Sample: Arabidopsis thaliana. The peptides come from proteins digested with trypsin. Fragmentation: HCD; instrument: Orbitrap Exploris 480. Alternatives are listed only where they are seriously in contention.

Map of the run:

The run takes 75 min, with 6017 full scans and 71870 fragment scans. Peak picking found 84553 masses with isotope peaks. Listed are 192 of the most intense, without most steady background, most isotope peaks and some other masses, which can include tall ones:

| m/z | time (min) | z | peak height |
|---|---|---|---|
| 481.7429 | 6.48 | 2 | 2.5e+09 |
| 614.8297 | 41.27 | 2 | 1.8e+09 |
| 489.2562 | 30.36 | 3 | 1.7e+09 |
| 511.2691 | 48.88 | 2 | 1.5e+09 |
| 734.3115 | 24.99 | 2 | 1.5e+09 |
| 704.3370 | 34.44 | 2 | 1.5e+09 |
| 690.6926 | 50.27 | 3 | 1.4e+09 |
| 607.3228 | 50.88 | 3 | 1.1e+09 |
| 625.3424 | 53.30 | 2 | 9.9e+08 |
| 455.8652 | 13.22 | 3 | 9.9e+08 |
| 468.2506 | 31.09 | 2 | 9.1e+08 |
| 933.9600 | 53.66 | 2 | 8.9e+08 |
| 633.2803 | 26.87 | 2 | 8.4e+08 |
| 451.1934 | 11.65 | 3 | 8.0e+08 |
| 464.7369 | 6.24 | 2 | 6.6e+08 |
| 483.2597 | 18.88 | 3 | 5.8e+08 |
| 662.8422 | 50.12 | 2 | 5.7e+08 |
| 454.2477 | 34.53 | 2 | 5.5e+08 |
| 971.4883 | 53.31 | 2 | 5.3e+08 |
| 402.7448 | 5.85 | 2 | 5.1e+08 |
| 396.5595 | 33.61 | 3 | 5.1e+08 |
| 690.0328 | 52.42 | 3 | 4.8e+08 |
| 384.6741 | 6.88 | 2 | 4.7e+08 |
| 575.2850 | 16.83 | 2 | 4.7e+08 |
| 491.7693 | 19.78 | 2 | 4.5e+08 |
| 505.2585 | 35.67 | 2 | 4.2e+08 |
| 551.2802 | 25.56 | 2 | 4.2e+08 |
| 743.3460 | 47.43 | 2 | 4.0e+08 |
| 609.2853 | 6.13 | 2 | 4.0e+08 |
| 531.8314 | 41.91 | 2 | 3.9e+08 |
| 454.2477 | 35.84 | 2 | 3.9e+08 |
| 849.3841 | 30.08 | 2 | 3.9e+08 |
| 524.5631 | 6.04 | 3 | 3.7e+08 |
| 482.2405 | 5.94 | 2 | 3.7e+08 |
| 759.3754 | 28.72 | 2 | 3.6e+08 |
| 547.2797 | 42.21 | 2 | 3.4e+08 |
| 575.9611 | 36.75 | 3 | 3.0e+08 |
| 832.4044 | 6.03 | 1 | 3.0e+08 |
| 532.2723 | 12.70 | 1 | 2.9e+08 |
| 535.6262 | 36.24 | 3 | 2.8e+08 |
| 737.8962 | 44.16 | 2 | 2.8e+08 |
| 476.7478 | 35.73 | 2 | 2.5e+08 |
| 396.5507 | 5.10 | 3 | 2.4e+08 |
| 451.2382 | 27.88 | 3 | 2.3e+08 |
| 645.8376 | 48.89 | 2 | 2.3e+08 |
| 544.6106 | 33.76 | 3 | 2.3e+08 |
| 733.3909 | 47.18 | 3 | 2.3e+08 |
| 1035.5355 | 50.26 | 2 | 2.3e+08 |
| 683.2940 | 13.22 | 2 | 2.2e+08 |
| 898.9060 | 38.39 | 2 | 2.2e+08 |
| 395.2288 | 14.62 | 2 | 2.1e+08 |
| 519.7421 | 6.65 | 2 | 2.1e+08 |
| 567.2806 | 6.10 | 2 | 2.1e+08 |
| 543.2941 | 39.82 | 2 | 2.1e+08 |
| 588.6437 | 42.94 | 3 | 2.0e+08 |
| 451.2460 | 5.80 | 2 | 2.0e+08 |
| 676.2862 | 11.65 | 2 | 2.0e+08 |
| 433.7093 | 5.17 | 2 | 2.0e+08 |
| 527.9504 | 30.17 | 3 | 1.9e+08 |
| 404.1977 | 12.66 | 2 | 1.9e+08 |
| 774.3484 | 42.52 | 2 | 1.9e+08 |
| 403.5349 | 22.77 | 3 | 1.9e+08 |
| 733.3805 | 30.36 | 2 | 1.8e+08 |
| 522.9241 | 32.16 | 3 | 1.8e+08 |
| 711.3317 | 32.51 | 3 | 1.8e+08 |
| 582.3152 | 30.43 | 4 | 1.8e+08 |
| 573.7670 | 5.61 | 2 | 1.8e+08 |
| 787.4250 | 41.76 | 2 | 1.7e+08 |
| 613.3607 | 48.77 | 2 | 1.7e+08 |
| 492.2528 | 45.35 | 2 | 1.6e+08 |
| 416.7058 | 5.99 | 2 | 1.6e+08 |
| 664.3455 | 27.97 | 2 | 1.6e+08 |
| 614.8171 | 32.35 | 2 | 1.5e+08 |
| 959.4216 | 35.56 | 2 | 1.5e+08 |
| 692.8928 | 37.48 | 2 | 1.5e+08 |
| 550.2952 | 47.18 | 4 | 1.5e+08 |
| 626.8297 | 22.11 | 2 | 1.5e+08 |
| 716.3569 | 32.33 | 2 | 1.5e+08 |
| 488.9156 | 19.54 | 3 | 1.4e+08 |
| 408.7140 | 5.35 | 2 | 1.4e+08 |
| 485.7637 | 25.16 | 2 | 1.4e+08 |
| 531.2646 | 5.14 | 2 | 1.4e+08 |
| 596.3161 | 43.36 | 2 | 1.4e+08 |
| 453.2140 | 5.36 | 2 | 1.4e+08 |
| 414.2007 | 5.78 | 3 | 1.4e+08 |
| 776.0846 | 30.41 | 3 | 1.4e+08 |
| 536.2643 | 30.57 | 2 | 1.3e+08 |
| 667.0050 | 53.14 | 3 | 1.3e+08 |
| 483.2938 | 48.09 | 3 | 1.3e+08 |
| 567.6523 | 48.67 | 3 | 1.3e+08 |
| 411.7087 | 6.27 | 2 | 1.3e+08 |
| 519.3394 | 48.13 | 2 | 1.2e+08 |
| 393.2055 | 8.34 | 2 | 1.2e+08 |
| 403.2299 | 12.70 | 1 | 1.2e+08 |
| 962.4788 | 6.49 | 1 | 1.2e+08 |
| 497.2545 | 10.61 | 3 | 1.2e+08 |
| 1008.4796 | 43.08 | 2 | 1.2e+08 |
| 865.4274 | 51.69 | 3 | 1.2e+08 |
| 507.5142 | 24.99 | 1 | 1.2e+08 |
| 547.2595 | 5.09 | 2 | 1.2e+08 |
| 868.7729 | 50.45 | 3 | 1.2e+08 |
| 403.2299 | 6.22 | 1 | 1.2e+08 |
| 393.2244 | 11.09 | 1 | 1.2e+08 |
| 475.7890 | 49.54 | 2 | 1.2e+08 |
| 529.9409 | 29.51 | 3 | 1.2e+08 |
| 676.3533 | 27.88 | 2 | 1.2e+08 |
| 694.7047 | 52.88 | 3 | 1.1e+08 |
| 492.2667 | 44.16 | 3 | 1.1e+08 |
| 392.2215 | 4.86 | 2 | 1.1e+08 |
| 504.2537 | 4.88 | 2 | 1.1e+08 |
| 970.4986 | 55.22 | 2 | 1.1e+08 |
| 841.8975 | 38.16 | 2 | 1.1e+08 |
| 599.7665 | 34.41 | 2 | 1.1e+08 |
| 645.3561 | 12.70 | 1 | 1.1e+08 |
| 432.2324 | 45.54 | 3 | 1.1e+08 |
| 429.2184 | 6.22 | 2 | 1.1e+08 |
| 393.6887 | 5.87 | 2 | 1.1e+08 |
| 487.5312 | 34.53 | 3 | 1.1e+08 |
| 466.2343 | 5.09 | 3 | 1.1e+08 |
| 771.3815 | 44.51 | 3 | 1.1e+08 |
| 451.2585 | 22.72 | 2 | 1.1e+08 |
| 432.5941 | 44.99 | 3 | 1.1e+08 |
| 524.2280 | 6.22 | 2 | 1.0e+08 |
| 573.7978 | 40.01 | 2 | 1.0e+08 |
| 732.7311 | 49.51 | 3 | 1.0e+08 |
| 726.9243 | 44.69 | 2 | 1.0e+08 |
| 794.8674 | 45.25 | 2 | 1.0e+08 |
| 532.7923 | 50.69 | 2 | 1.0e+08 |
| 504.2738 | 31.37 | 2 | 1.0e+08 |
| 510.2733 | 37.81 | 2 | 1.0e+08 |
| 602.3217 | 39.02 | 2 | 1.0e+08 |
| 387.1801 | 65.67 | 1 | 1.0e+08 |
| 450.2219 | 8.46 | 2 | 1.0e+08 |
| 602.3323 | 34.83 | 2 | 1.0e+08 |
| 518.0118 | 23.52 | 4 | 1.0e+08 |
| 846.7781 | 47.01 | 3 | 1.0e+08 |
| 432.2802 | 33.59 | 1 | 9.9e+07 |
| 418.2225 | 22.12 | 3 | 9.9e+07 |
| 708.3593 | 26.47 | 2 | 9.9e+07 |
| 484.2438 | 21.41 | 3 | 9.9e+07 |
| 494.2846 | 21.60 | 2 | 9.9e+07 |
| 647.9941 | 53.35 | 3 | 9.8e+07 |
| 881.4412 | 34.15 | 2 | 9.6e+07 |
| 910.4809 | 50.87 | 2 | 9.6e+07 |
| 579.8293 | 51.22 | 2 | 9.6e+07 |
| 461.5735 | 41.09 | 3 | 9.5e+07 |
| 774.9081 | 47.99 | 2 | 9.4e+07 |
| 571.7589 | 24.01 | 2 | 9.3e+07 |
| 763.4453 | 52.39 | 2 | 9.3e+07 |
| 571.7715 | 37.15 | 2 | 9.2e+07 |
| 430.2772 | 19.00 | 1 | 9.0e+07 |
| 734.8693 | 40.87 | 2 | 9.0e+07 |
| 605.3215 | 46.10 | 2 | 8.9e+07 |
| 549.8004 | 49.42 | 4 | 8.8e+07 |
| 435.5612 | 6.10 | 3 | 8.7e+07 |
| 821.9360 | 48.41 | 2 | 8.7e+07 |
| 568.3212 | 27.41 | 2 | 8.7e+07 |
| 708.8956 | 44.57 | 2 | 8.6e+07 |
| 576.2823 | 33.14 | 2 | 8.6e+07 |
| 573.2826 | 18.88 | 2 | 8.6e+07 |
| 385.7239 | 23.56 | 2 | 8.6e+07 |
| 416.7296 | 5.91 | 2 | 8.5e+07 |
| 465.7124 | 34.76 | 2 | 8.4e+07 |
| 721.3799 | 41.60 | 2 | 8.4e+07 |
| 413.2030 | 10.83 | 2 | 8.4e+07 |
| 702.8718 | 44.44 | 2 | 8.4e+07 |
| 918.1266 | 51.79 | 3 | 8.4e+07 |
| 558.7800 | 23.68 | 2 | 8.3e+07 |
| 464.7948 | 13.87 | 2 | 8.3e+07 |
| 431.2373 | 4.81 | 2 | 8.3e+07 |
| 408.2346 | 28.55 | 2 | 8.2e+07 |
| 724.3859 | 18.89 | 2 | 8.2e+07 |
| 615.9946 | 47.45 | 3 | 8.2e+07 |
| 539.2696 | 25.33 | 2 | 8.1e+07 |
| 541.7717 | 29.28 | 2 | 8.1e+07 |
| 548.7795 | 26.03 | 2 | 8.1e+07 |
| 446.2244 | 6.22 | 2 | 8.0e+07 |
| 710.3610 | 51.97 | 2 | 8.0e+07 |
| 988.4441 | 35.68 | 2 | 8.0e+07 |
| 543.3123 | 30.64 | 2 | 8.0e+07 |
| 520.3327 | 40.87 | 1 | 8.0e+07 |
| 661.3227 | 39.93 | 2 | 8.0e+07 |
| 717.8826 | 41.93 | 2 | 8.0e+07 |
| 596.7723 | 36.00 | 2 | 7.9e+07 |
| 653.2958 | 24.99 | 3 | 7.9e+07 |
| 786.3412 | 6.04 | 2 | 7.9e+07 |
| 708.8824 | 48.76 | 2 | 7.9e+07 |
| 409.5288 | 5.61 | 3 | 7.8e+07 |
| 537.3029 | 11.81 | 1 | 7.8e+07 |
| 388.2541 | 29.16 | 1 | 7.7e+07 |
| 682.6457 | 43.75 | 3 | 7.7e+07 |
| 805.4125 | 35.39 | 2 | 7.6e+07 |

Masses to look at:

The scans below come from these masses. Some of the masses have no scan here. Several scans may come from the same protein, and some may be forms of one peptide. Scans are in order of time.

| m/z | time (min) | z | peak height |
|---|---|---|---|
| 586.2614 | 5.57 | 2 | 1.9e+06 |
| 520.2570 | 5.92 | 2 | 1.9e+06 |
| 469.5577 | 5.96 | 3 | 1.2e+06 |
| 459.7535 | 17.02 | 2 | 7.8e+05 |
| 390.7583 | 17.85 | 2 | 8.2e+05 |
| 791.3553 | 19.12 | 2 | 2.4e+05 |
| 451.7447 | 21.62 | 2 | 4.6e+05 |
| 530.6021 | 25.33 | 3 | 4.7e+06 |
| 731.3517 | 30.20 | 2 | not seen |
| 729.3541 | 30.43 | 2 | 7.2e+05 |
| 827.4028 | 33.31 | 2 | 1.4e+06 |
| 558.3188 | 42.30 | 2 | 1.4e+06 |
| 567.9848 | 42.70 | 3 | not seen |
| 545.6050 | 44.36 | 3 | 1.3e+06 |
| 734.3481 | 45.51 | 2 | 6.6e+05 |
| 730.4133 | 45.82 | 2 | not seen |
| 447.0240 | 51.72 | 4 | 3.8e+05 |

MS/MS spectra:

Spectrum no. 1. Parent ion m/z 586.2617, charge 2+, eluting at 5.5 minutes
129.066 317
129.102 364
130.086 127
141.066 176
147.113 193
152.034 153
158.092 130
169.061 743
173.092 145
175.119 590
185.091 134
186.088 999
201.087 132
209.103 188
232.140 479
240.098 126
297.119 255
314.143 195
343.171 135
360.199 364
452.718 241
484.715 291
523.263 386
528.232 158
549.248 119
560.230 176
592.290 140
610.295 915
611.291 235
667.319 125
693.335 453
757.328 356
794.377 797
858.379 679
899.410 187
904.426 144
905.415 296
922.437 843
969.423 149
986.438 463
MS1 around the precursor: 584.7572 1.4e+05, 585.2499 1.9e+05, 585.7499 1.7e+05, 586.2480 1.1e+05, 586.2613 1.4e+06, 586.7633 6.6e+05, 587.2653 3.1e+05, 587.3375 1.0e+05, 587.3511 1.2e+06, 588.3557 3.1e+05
Annotation:
| m/z | ion |
|---|---|
| 186.088 | b2 |
| 610.295 | y5 |
| 922.437 | y8-CH4SO |
| 794.377 | y7-CH4SO |
| 169.061 | b2-NH3 |
| 858.379 | y7 |
| 175.119 | y1 |
| 232.140 | y2 |
| 986.438 | y8 |
| 693.335 | y6-CH4SO |
| 523.263 | y4 |
| 360.199 | y3 |
| 757.328 | y6 |
| 484.715 | y8-H2O(2+) |
| 297.119 | b3-NH3 |
| 314.143 | b3 |
| 592.290 | y5-H2O |
| 343.171 | y3-NH3 |
| 158.092 | a2 |
Suggested sequence: GQQTM(ox)SYQGR
Estimated probability: 99%
Protein: Cytochrome P450 83B1 (CYP83B1, O65782)

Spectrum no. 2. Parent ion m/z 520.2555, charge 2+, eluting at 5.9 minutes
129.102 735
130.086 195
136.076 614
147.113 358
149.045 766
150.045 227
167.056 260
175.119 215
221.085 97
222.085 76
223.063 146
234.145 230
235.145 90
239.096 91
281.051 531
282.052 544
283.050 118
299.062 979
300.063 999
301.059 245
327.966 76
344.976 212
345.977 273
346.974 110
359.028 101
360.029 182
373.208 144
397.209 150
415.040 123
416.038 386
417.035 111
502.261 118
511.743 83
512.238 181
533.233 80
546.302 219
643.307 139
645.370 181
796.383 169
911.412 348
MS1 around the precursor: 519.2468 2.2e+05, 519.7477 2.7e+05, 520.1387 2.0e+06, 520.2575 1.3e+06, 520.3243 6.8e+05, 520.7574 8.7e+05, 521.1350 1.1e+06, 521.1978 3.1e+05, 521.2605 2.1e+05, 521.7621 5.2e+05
Annotation:
| m/z | ion |
|---|---|
| 129.102 | y1-H2O |
| 136.076 | immonium Y |
| 147.113 | y1 |
| 911.412 | y8 |
| 234.145 | y2 |
| 130.086 | y1-NH3 |
| 512.238 | y4 |
| 796.383 | y7 |
| 397.209 | y3 |
| 643.307 | b6 |
| 511.743 | p-NH3(2+) |
Suggested sequence: KDGNIDYSK
Estimated probability: 99%
Protein: Asparagine--tRNA ligase, cytoplasmic 1 (SYNC1, Q9SW96)

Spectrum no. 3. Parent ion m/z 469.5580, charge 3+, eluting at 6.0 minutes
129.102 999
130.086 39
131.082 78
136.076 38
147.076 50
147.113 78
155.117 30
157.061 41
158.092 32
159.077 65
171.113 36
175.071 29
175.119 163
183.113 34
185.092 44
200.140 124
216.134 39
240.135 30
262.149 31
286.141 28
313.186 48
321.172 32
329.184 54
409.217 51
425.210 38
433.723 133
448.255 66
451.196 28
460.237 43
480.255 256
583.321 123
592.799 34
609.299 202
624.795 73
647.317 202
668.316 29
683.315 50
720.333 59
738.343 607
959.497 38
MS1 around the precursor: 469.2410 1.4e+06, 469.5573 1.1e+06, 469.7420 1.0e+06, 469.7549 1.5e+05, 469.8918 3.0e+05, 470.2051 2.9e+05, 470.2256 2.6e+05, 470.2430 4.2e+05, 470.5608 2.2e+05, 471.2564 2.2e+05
Annotation:
| m/z | ion |
|---|---|
| 480.255 | y8(2+) |
| 647.317 | y5 |
| 175.119 | y1 |
| 583.321 | y5-CH4SO |
| 131.082 | a2 |
| 624.795 | y11(2+) |
| 448.255 | y8-CH4SO(2+) |
| 159.077 | b2 |
| 313.186 | int PSK |
| 959.497 | y8 |
| 592.799 | y11-CH4SO(2+) |
| 158.092 | y1-NH3 |
| 668.316 | y12(2+) |
| 451.196 | y3 |
Suggested sequence: ASSSDPSKPVM(ox)ER
Estimated probability: 99%
Protein: Uncharacterized protein (AXX17_At1g62740, A0A178WF68)

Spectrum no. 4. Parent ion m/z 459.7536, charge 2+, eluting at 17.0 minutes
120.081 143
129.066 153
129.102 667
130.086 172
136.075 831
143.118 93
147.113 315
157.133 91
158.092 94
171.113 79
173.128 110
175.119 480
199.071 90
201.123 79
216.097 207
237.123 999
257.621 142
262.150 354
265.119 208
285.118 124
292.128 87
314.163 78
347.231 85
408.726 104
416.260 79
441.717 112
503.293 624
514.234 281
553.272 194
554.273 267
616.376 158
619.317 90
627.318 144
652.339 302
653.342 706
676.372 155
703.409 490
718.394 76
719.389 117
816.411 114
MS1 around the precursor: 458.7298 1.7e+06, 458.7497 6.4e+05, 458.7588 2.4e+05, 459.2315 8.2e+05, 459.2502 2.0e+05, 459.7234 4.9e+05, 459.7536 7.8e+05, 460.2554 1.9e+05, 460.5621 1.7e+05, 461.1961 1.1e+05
Annotation:
| m/z | ion |
|---|---|
| 503.293 | y5 |
| 703.409 | y7 |
| 175.119 | y1 |
| 216.097 | b2 |
| 616.376 | y6 |
| 285.118 | b3-H2O |
| 158.092 | y1-NH3 |
| 199.071 | b2-NH3 |
| 416.260 | y4 |
Suggested sequence: TNSISAVAR
Estimated probability: 99%
Protein: Asparagine--tRNA ligase, cytoplasmic 1 (SYNC1, Q9SW96)

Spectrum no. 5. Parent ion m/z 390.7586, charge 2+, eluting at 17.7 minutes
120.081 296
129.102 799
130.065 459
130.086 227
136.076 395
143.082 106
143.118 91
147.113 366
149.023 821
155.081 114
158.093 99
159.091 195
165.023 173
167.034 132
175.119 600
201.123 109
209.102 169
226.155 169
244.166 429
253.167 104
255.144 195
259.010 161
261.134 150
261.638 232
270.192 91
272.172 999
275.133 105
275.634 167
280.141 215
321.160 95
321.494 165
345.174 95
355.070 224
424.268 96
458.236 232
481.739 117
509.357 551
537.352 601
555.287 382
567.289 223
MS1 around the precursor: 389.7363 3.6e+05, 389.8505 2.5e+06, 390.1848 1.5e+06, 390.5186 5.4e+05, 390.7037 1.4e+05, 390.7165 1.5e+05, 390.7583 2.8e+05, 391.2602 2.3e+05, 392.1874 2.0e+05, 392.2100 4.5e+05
Annotation:
| m/z | ion |
|---|---|
| 129.102 | y1-H2O |
| 537.352 | b5 |
| 509.357 | a5 |
| 244.166 | y2 |
| 147.113 | y1 |
| 130.086 | y1-NH3 |
| 226.155 | y2-H2O |
| 253.167 | b2-NH3 |
| 424.268 | b4 |
| 270.192 | b2 |
Suggested sequence: LRPGLPK
Estimated probability: 95%
Protein: Asparagine--tRNA ligase, cytoplasmic 1 (SYNC1, Q9SW96)

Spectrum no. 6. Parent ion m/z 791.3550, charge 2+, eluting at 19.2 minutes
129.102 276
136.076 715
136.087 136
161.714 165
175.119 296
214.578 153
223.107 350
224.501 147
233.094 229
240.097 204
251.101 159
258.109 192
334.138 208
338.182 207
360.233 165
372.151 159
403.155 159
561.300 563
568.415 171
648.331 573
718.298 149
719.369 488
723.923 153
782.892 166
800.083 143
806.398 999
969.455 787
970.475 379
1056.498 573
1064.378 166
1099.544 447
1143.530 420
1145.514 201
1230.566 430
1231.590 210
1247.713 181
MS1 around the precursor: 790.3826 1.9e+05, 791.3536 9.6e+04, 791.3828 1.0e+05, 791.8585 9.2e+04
Annotation:
| m/z | ion |
|---|---|
| 806.398 | y8 |
| 136.076 | immonium Y |
| 1056.498 | y10 |
| 648.331 | y6 |
| 561.300 | y5 |
| 719.369 | y7 |
| 1230.566 | y12 |
| 1143.530 | y11 |
| 223.107 | a2 |
| 175.119 | y1 |
| 233.094 | b2-H2O |
| 334.138 | b3-H2O |
| 251.101 | b2 |
Suggested sequence: YSTSSSYSASPSTTR
Estimated probability: 99%
Protein: Dynamin-related protein 3A (DRP3A, Q8S944)

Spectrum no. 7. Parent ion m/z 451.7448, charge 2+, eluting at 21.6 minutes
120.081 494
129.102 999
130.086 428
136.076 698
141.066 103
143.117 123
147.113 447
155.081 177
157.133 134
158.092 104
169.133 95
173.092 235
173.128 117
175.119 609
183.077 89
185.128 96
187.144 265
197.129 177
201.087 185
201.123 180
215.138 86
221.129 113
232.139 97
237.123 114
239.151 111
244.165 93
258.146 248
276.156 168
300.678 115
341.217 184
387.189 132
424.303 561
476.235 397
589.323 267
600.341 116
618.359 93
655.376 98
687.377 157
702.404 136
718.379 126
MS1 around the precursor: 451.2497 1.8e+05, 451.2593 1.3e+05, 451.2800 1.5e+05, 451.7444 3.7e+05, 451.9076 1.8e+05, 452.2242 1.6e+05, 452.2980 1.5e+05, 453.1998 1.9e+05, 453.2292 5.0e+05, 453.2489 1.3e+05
Annotation:
| m/z | ion |
|---|---|
| 129.102 | y1-H2O |
| 147.113 | y1 |
| 130.086 | y1-NH3 |
| 476.235 | y4 |
| 589.323 | y5 |
| 258.146 | y2-H2O |
| 173.092 | a2 |
| 201.087 | b2 |
| 276.156 | y2 |
| 702.404 | y6 |
| 387.189 | y3-H2O |
| 183.077 | b2-H2O |
Suggested sequence: EALLAEEK
Estimated probability: 99%
Protein: Dynamin-related protein 3A (DRP3A, Q8S944)

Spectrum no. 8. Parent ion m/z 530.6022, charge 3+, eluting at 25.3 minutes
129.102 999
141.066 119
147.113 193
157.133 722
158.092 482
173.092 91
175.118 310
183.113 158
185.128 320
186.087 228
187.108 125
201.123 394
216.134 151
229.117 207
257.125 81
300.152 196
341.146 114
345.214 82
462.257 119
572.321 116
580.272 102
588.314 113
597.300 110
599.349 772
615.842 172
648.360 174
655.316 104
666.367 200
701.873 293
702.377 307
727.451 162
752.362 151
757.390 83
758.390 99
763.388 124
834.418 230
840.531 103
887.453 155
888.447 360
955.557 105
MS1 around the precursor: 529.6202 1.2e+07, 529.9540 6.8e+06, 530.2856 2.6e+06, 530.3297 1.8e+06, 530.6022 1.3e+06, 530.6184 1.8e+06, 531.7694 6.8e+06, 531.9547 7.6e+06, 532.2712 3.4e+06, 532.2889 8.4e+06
Annotation:
| m/z | ion |
|---|---|
| 129.102 | y1-H2O |
| 201.123 | y2-NH3 |
| 147.113 | y1 |
| 752.362 | y7 |
| 597.300 | b5 |
| 580.272 | y5 |
Suggested sequence: KQPDQLQTADGW(kyn)AK
Estimated probability: 35%
Runners-up: anything else (65%)
Protein: Photosystem I reaction center subunit XI, chloroplastic (PSAL, Q9SUI4), if the peptide is right

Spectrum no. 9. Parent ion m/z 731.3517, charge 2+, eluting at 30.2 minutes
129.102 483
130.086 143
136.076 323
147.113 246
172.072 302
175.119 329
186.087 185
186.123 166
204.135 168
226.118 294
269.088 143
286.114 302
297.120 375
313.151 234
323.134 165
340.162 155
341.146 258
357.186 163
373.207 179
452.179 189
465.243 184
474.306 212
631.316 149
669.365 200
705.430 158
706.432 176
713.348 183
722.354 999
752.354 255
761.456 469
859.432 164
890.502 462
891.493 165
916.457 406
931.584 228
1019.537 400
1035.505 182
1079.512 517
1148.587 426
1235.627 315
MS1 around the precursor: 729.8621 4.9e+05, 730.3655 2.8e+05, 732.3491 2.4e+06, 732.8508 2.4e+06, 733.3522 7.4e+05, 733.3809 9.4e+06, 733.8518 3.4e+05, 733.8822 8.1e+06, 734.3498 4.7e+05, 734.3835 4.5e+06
Annotation:
| m/z | ion |
|---|---|
| 722.354 | p-H2O(2+) |
| 129.102 | y1-H2O |
| 226.118 | b2 |
| 341.146 | b3 |
| 752.354 | y7 |
| 147.113 | y1 |
| 313.151 | a3 |
| 452.179 | b4-NH3 |
| 465.243 | y4 |
| 323.134 | b3-H2O |
| 130.086 | y1-NH3 |
Suggested sequence: QPDQLQTADGW(kyn)AK
Estimated probability: 35%
Runners-up: anything else (65%)
Protein: Photosystem I reaction center subunit XI, chloroplastic (PSAL, Q9SUI4), if the peptide is right

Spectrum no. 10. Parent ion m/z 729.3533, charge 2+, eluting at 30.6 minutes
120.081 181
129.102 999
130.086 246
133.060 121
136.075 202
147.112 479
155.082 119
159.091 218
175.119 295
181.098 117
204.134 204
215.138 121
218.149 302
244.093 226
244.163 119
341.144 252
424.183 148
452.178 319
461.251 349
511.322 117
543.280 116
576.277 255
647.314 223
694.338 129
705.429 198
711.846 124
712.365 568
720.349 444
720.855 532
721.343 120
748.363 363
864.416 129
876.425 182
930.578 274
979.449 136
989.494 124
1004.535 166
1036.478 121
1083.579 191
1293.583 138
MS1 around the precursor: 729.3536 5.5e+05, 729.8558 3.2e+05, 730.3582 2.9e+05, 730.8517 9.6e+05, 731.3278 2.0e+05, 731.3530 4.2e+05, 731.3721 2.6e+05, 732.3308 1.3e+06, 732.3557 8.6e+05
Annotation:
| m/z | ion |
|---|---|
| 129.102 | y1-H2O |
| 720.855 | p-H2O(2+) isotope |
| 147.112 | y1 |
| 720.349 | p-H2O(2+) |
| 748.363 | y7 |
| 461.251 | y4 |
| 452.178 | b4-NH3 |
| 218.149 | y2 |
| 576.277 | y5 |
| 341.144 | b3 |
| 130.086 | y1-NH3 |
| 244.093 | int DQ |
| 647.314 | y6 |
| 159.091 | immonium W |
| 876.425 | y8 |
| 1293.583 | b12-H2O |
| 979.449 | b9-H2O |
| 864.416 | b8-H2O |
| 989.494 | y9 |
| 1036.478 | b10-H2O |
Suggested sequence: QPDQLQTADGWAK
Estimated probability: 99%
Protein: Photosystem I reaction center subunit XI, chloroplastic (PSAL, Q9SUI4)

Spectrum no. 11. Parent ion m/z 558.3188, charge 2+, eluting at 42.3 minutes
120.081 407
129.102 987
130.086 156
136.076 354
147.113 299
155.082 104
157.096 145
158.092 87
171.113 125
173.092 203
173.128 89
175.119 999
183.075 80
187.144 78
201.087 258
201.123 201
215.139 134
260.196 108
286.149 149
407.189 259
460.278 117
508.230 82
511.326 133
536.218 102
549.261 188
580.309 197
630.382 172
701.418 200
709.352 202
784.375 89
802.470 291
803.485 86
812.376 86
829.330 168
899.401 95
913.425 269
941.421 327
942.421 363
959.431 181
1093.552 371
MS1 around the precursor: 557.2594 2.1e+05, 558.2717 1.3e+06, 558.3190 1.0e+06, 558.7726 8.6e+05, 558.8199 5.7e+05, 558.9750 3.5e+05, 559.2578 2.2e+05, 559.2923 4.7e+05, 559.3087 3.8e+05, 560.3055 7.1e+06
Annotation:
| m/z | ion |
|---|---|
| 129.102 | y1-H2O |
| 147.113 | y1 |
| 802.470 | y8 |
| 201.087 | b2 |
| 173.092 | a2 |
| 701.418 | y7 |
| 630.382 | y6 |
| 130.086 | y1-NH3 |
| 460.278 | y4 |
| 260.196 | y2 |
| 183.075 | b2-H2O |
Suggested sequence: EAITAAVAELK
Estimated probability: 99%
Protein: Asparagine--tRNA ligase, cytoplasmic 1 (SYNC1, Q9SW96)

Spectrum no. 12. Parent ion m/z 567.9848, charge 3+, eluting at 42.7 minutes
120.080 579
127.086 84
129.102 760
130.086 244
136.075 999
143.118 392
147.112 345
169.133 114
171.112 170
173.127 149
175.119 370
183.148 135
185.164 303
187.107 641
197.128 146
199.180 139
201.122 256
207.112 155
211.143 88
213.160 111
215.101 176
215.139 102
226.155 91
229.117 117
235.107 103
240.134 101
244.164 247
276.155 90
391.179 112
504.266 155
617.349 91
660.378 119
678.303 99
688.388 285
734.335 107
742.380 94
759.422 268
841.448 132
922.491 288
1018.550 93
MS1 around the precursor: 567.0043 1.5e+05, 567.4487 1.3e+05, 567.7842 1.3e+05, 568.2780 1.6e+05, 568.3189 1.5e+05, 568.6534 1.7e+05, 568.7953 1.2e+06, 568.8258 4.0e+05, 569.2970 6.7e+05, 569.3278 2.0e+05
Annotation:
| m/z | ion |
|---|---|
| 136.075 | immonium Y |
| 129.102 | y1-H2O |
| 147.112 | y1 |
| 185.164 | a2 |
| 244.164 | y2 |
| 130.086 | y1-NH3 |
| 213.160 | b2 |
| 1018.550 | y9 |
| 226.155 | y2-H2O |
Suggested sequence: VIDVGTVDASKYPLPK
Estimated probability: 90%
Protein: Asparagine--tRNA ligase, cytoplasmic 1 (SYNC1, Q9SW96)
Probable co-eluting peptide: DVYAAIIDEK, 2+, precursor 568.80. Ions: b2 215.101, y2 276.155, y4 504.266, y5 617.349, y6 688.388, y7 759.422, y8 922.491

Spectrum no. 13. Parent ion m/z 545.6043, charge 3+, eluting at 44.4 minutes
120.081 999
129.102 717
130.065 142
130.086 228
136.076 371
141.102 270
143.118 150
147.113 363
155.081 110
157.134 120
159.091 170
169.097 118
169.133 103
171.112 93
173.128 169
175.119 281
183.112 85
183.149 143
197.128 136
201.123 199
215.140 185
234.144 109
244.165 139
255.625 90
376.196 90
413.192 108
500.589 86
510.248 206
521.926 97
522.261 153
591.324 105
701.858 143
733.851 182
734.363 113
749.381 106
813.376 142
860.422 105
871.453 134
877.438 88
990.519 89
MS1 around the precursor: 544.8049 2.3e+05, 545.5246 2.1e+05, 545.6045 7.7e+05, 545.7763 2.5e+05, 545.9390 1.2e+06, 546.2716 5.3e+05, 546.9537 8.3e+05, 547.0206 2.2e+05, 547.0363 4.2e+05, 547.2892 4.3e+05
Annotation:
| m/z | ion |
|---|---|
| 120.081 | immonium F |
| 129.102 | y1-H2O |
| 147.113 | y1 |
| 141.102 | a2 |
| 130.086 | y1-NH3 |
| 510.248 | int PGFAH |
| 733.851 | y13(2+) |
| 522.261 | y14(3+) isotope |
| 701.858 | y13-CH4SO(2+) |
| 813.376 | y7 |
| 169.097 | b2 |
| 234.144 | y2 |
| 413.192 | int GFAH |
| 749.381 | y7-CH4SO |
| 521.926 | y14(3+) |
| 255.625 | y4-H2O(2+) |
| 990.519 | y9-CH4SO |
| 877.438 | y8-CH4SO |
Suggested sequence: APGFAHLQGLDFM(ox)SK
Estimated probability: 90%
Protein: NADH dehydrogenase [ubiquinone] iron-sulfur protein 2 (NAD7, P93306)

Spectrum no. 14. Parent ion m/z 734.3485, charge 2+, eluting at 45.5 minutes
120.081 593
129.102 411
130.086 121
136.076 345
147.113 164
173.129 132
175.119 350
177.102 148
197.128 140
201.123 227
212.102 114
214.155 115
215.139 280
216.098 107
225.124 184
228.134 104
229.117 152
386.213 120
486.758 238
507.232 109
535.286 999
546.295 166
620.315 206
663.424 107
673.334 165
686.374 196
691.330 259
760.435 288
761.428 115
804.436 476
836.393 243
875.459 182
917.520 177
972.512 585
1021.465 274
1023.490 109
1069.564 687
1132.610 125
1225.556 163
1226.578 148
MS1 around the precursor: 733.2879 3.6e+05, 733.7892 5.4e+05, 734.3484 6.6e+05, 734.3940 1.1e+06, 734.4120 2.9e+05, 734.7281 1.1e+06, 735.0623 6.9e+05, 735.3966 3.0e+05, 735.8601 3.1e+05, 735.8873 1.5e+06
Annotation:
| m/z | ion |
|---|---|
| 120.081 | immonium F |
| 175.119 | y1 |
| 136.076 | immonium Y |
| 215.139 | a2 |
| 1021.465 | y8 |
| 836.393 | y6 |
| 225.124 | b2-H2O |
| 673.334 | y5 |
| 1225.556 | y10 |
Suggested sequence: ELGFGQYTAYYR
Estimated probability: 90%
Protein: Cytochrome P450 83B1 (CYP83B1, O65782)

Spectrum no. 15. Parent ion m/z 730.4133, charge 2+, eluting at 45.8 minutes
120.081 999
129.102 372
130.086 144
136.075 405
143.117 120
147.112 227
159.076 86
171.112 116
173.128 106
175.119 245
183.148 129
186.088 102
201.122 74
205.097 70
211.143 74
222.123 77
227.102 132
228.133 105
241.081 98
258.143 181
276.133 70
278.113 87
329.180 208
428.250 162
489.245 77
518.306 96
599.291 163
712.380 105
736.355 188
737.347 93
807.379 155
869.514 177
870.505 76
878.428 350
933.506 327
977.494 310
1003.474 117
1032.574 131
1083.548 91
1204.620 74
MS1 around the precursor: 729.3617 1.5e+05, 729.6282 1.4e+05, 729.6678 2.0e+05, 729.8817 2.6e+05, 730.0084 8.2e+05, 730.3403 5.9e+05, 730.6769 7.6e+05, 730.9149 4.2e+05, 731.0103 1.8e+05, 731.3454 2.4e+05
Annotation:
| m/z | ion |
|---|---|
| 129.102 | y1-H2O |
| 933.506 | y9 |
| 147.112 | y1 |
| 329.180 | b4 |
| 258.143 | b3 |
| 428.250 | b5 |
| 130.086 | y1-NH3 |
| 1032.574 | y10 |
| 228.133 | int GVA |
| 159.076 | b2 |
Suggested sequence: TGVAVVPITLM(ox)GTGK
Estimated probability: 90%
Protein: 1-acyl-sn-glycerol-3-phosphate acyltransferase LPAT1, chloroplastic (LPAT1, Q8GXU8)
Probable co-eluting peptide: FGQEEETYNIVAAHGYFGR, 3+, precursor 730.01. Ions: y1 175.119, b2 205.097, y5 599.291, y6 736.355, y8 878.428, y9 977.494, y11 1204.620

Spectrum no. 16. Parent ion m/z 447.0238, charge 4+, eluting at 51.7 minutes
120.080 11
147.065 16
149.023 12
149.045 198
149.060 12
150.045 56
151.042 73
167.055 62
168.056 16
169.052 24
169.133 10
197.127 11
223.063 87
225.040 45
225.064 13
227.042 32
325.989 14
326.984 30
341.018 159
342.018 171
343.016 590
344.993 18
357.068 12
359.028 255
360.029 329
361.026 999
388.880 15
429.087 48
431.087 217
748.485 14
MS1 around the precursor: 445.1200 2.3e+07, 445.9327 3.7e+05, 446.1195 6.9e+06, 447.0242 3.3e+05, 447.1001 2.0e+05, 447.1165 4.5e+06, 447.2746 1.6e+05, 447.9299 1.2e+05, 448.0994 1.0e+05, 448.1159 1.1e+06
Annotation:
| m/z | ion |
|---|---|
| 748.485 | y6 |
Suggested sequence: ESLRLEPVIPILLHR
Estimated probability: 60%
Runners-up: anything else (40%)
Protein: Cytochrome P450 83B1 (CYP83B1, O65782), if the peptide is right

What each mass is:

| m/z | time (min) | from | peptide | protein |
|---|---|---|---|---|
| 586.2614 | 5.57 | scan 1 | GQQTM(ox)SYQGR | CYP83B1 |
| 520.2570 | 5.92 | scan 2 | KDGNIDYSK | SYNC1 |
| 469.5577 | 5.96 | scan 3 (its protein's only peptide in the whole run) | ASSSDPSKPVM(ox)ER | Uncharacterized protein (A0A178WF68) (rests on one peptide) |
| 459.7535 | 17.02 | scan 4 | TNSISAVAR | SYNC1 |
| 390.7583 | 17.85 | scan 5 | LRPGLPK | SYNC1 |
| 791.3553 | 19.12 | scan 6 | YSTSSSYSASPSTTR | DRP3A |
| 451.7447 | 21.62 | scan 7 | EALLAEEK | DRP3A |
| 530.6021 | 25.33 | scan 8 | KQPDQLQTADGW(kyn)AK (only a guess) | PSAL, if the peptide is right |
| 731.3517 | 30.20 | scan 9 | QPDQLQTADGW(kyn)AK (only a guess) | PSAL, if the peptide is right |
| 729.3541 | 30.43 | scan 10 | QPDQLQTADGWAK | PSAL |
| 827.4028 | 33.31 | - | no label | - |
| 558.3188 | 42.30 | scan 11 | EAITAAVAELK | SYNC1 |
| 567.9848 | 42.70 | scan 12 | VIDVGTVDASKYPLPK | SYNC1 |
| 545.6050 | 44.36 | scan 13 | APGFAHLQGLDFM(ox)SK | NAD7 |
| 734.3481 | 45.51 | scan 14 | ELGFGQYTAYYR | CYP83B1 |
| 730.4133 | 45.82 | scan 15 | TGVAVVPITLM(ox)GTGK | LPAT1 |
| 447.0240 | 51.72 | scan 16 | ESLRLEPVIPILLHR (uncertain) | CYP83B1, if the peptide is right |

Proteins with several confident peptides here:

- Scans 1 and 14: 2 peptides of Cytochrome P450 83B1 (CYP83B1, O65782). These scans cover residues 102-123 of its 499 residues. Scan 16 may belong here too.
- Scans 2, 4, 5, 11 and 12: 5 peptides of Asparagine--tRNA ligase, cytoplasmic 1 (SYNC1, Q9SW96). These scans cover residues 131-146, 164-172, 262-272 and 287-302 of its 572 residues.
- Scans 6 and 7: 2 peptides of Dynamin-related protein 3A (DRP3A, Q8S944). These scans cover residues 286-293 and 779-793 of its 808 residues.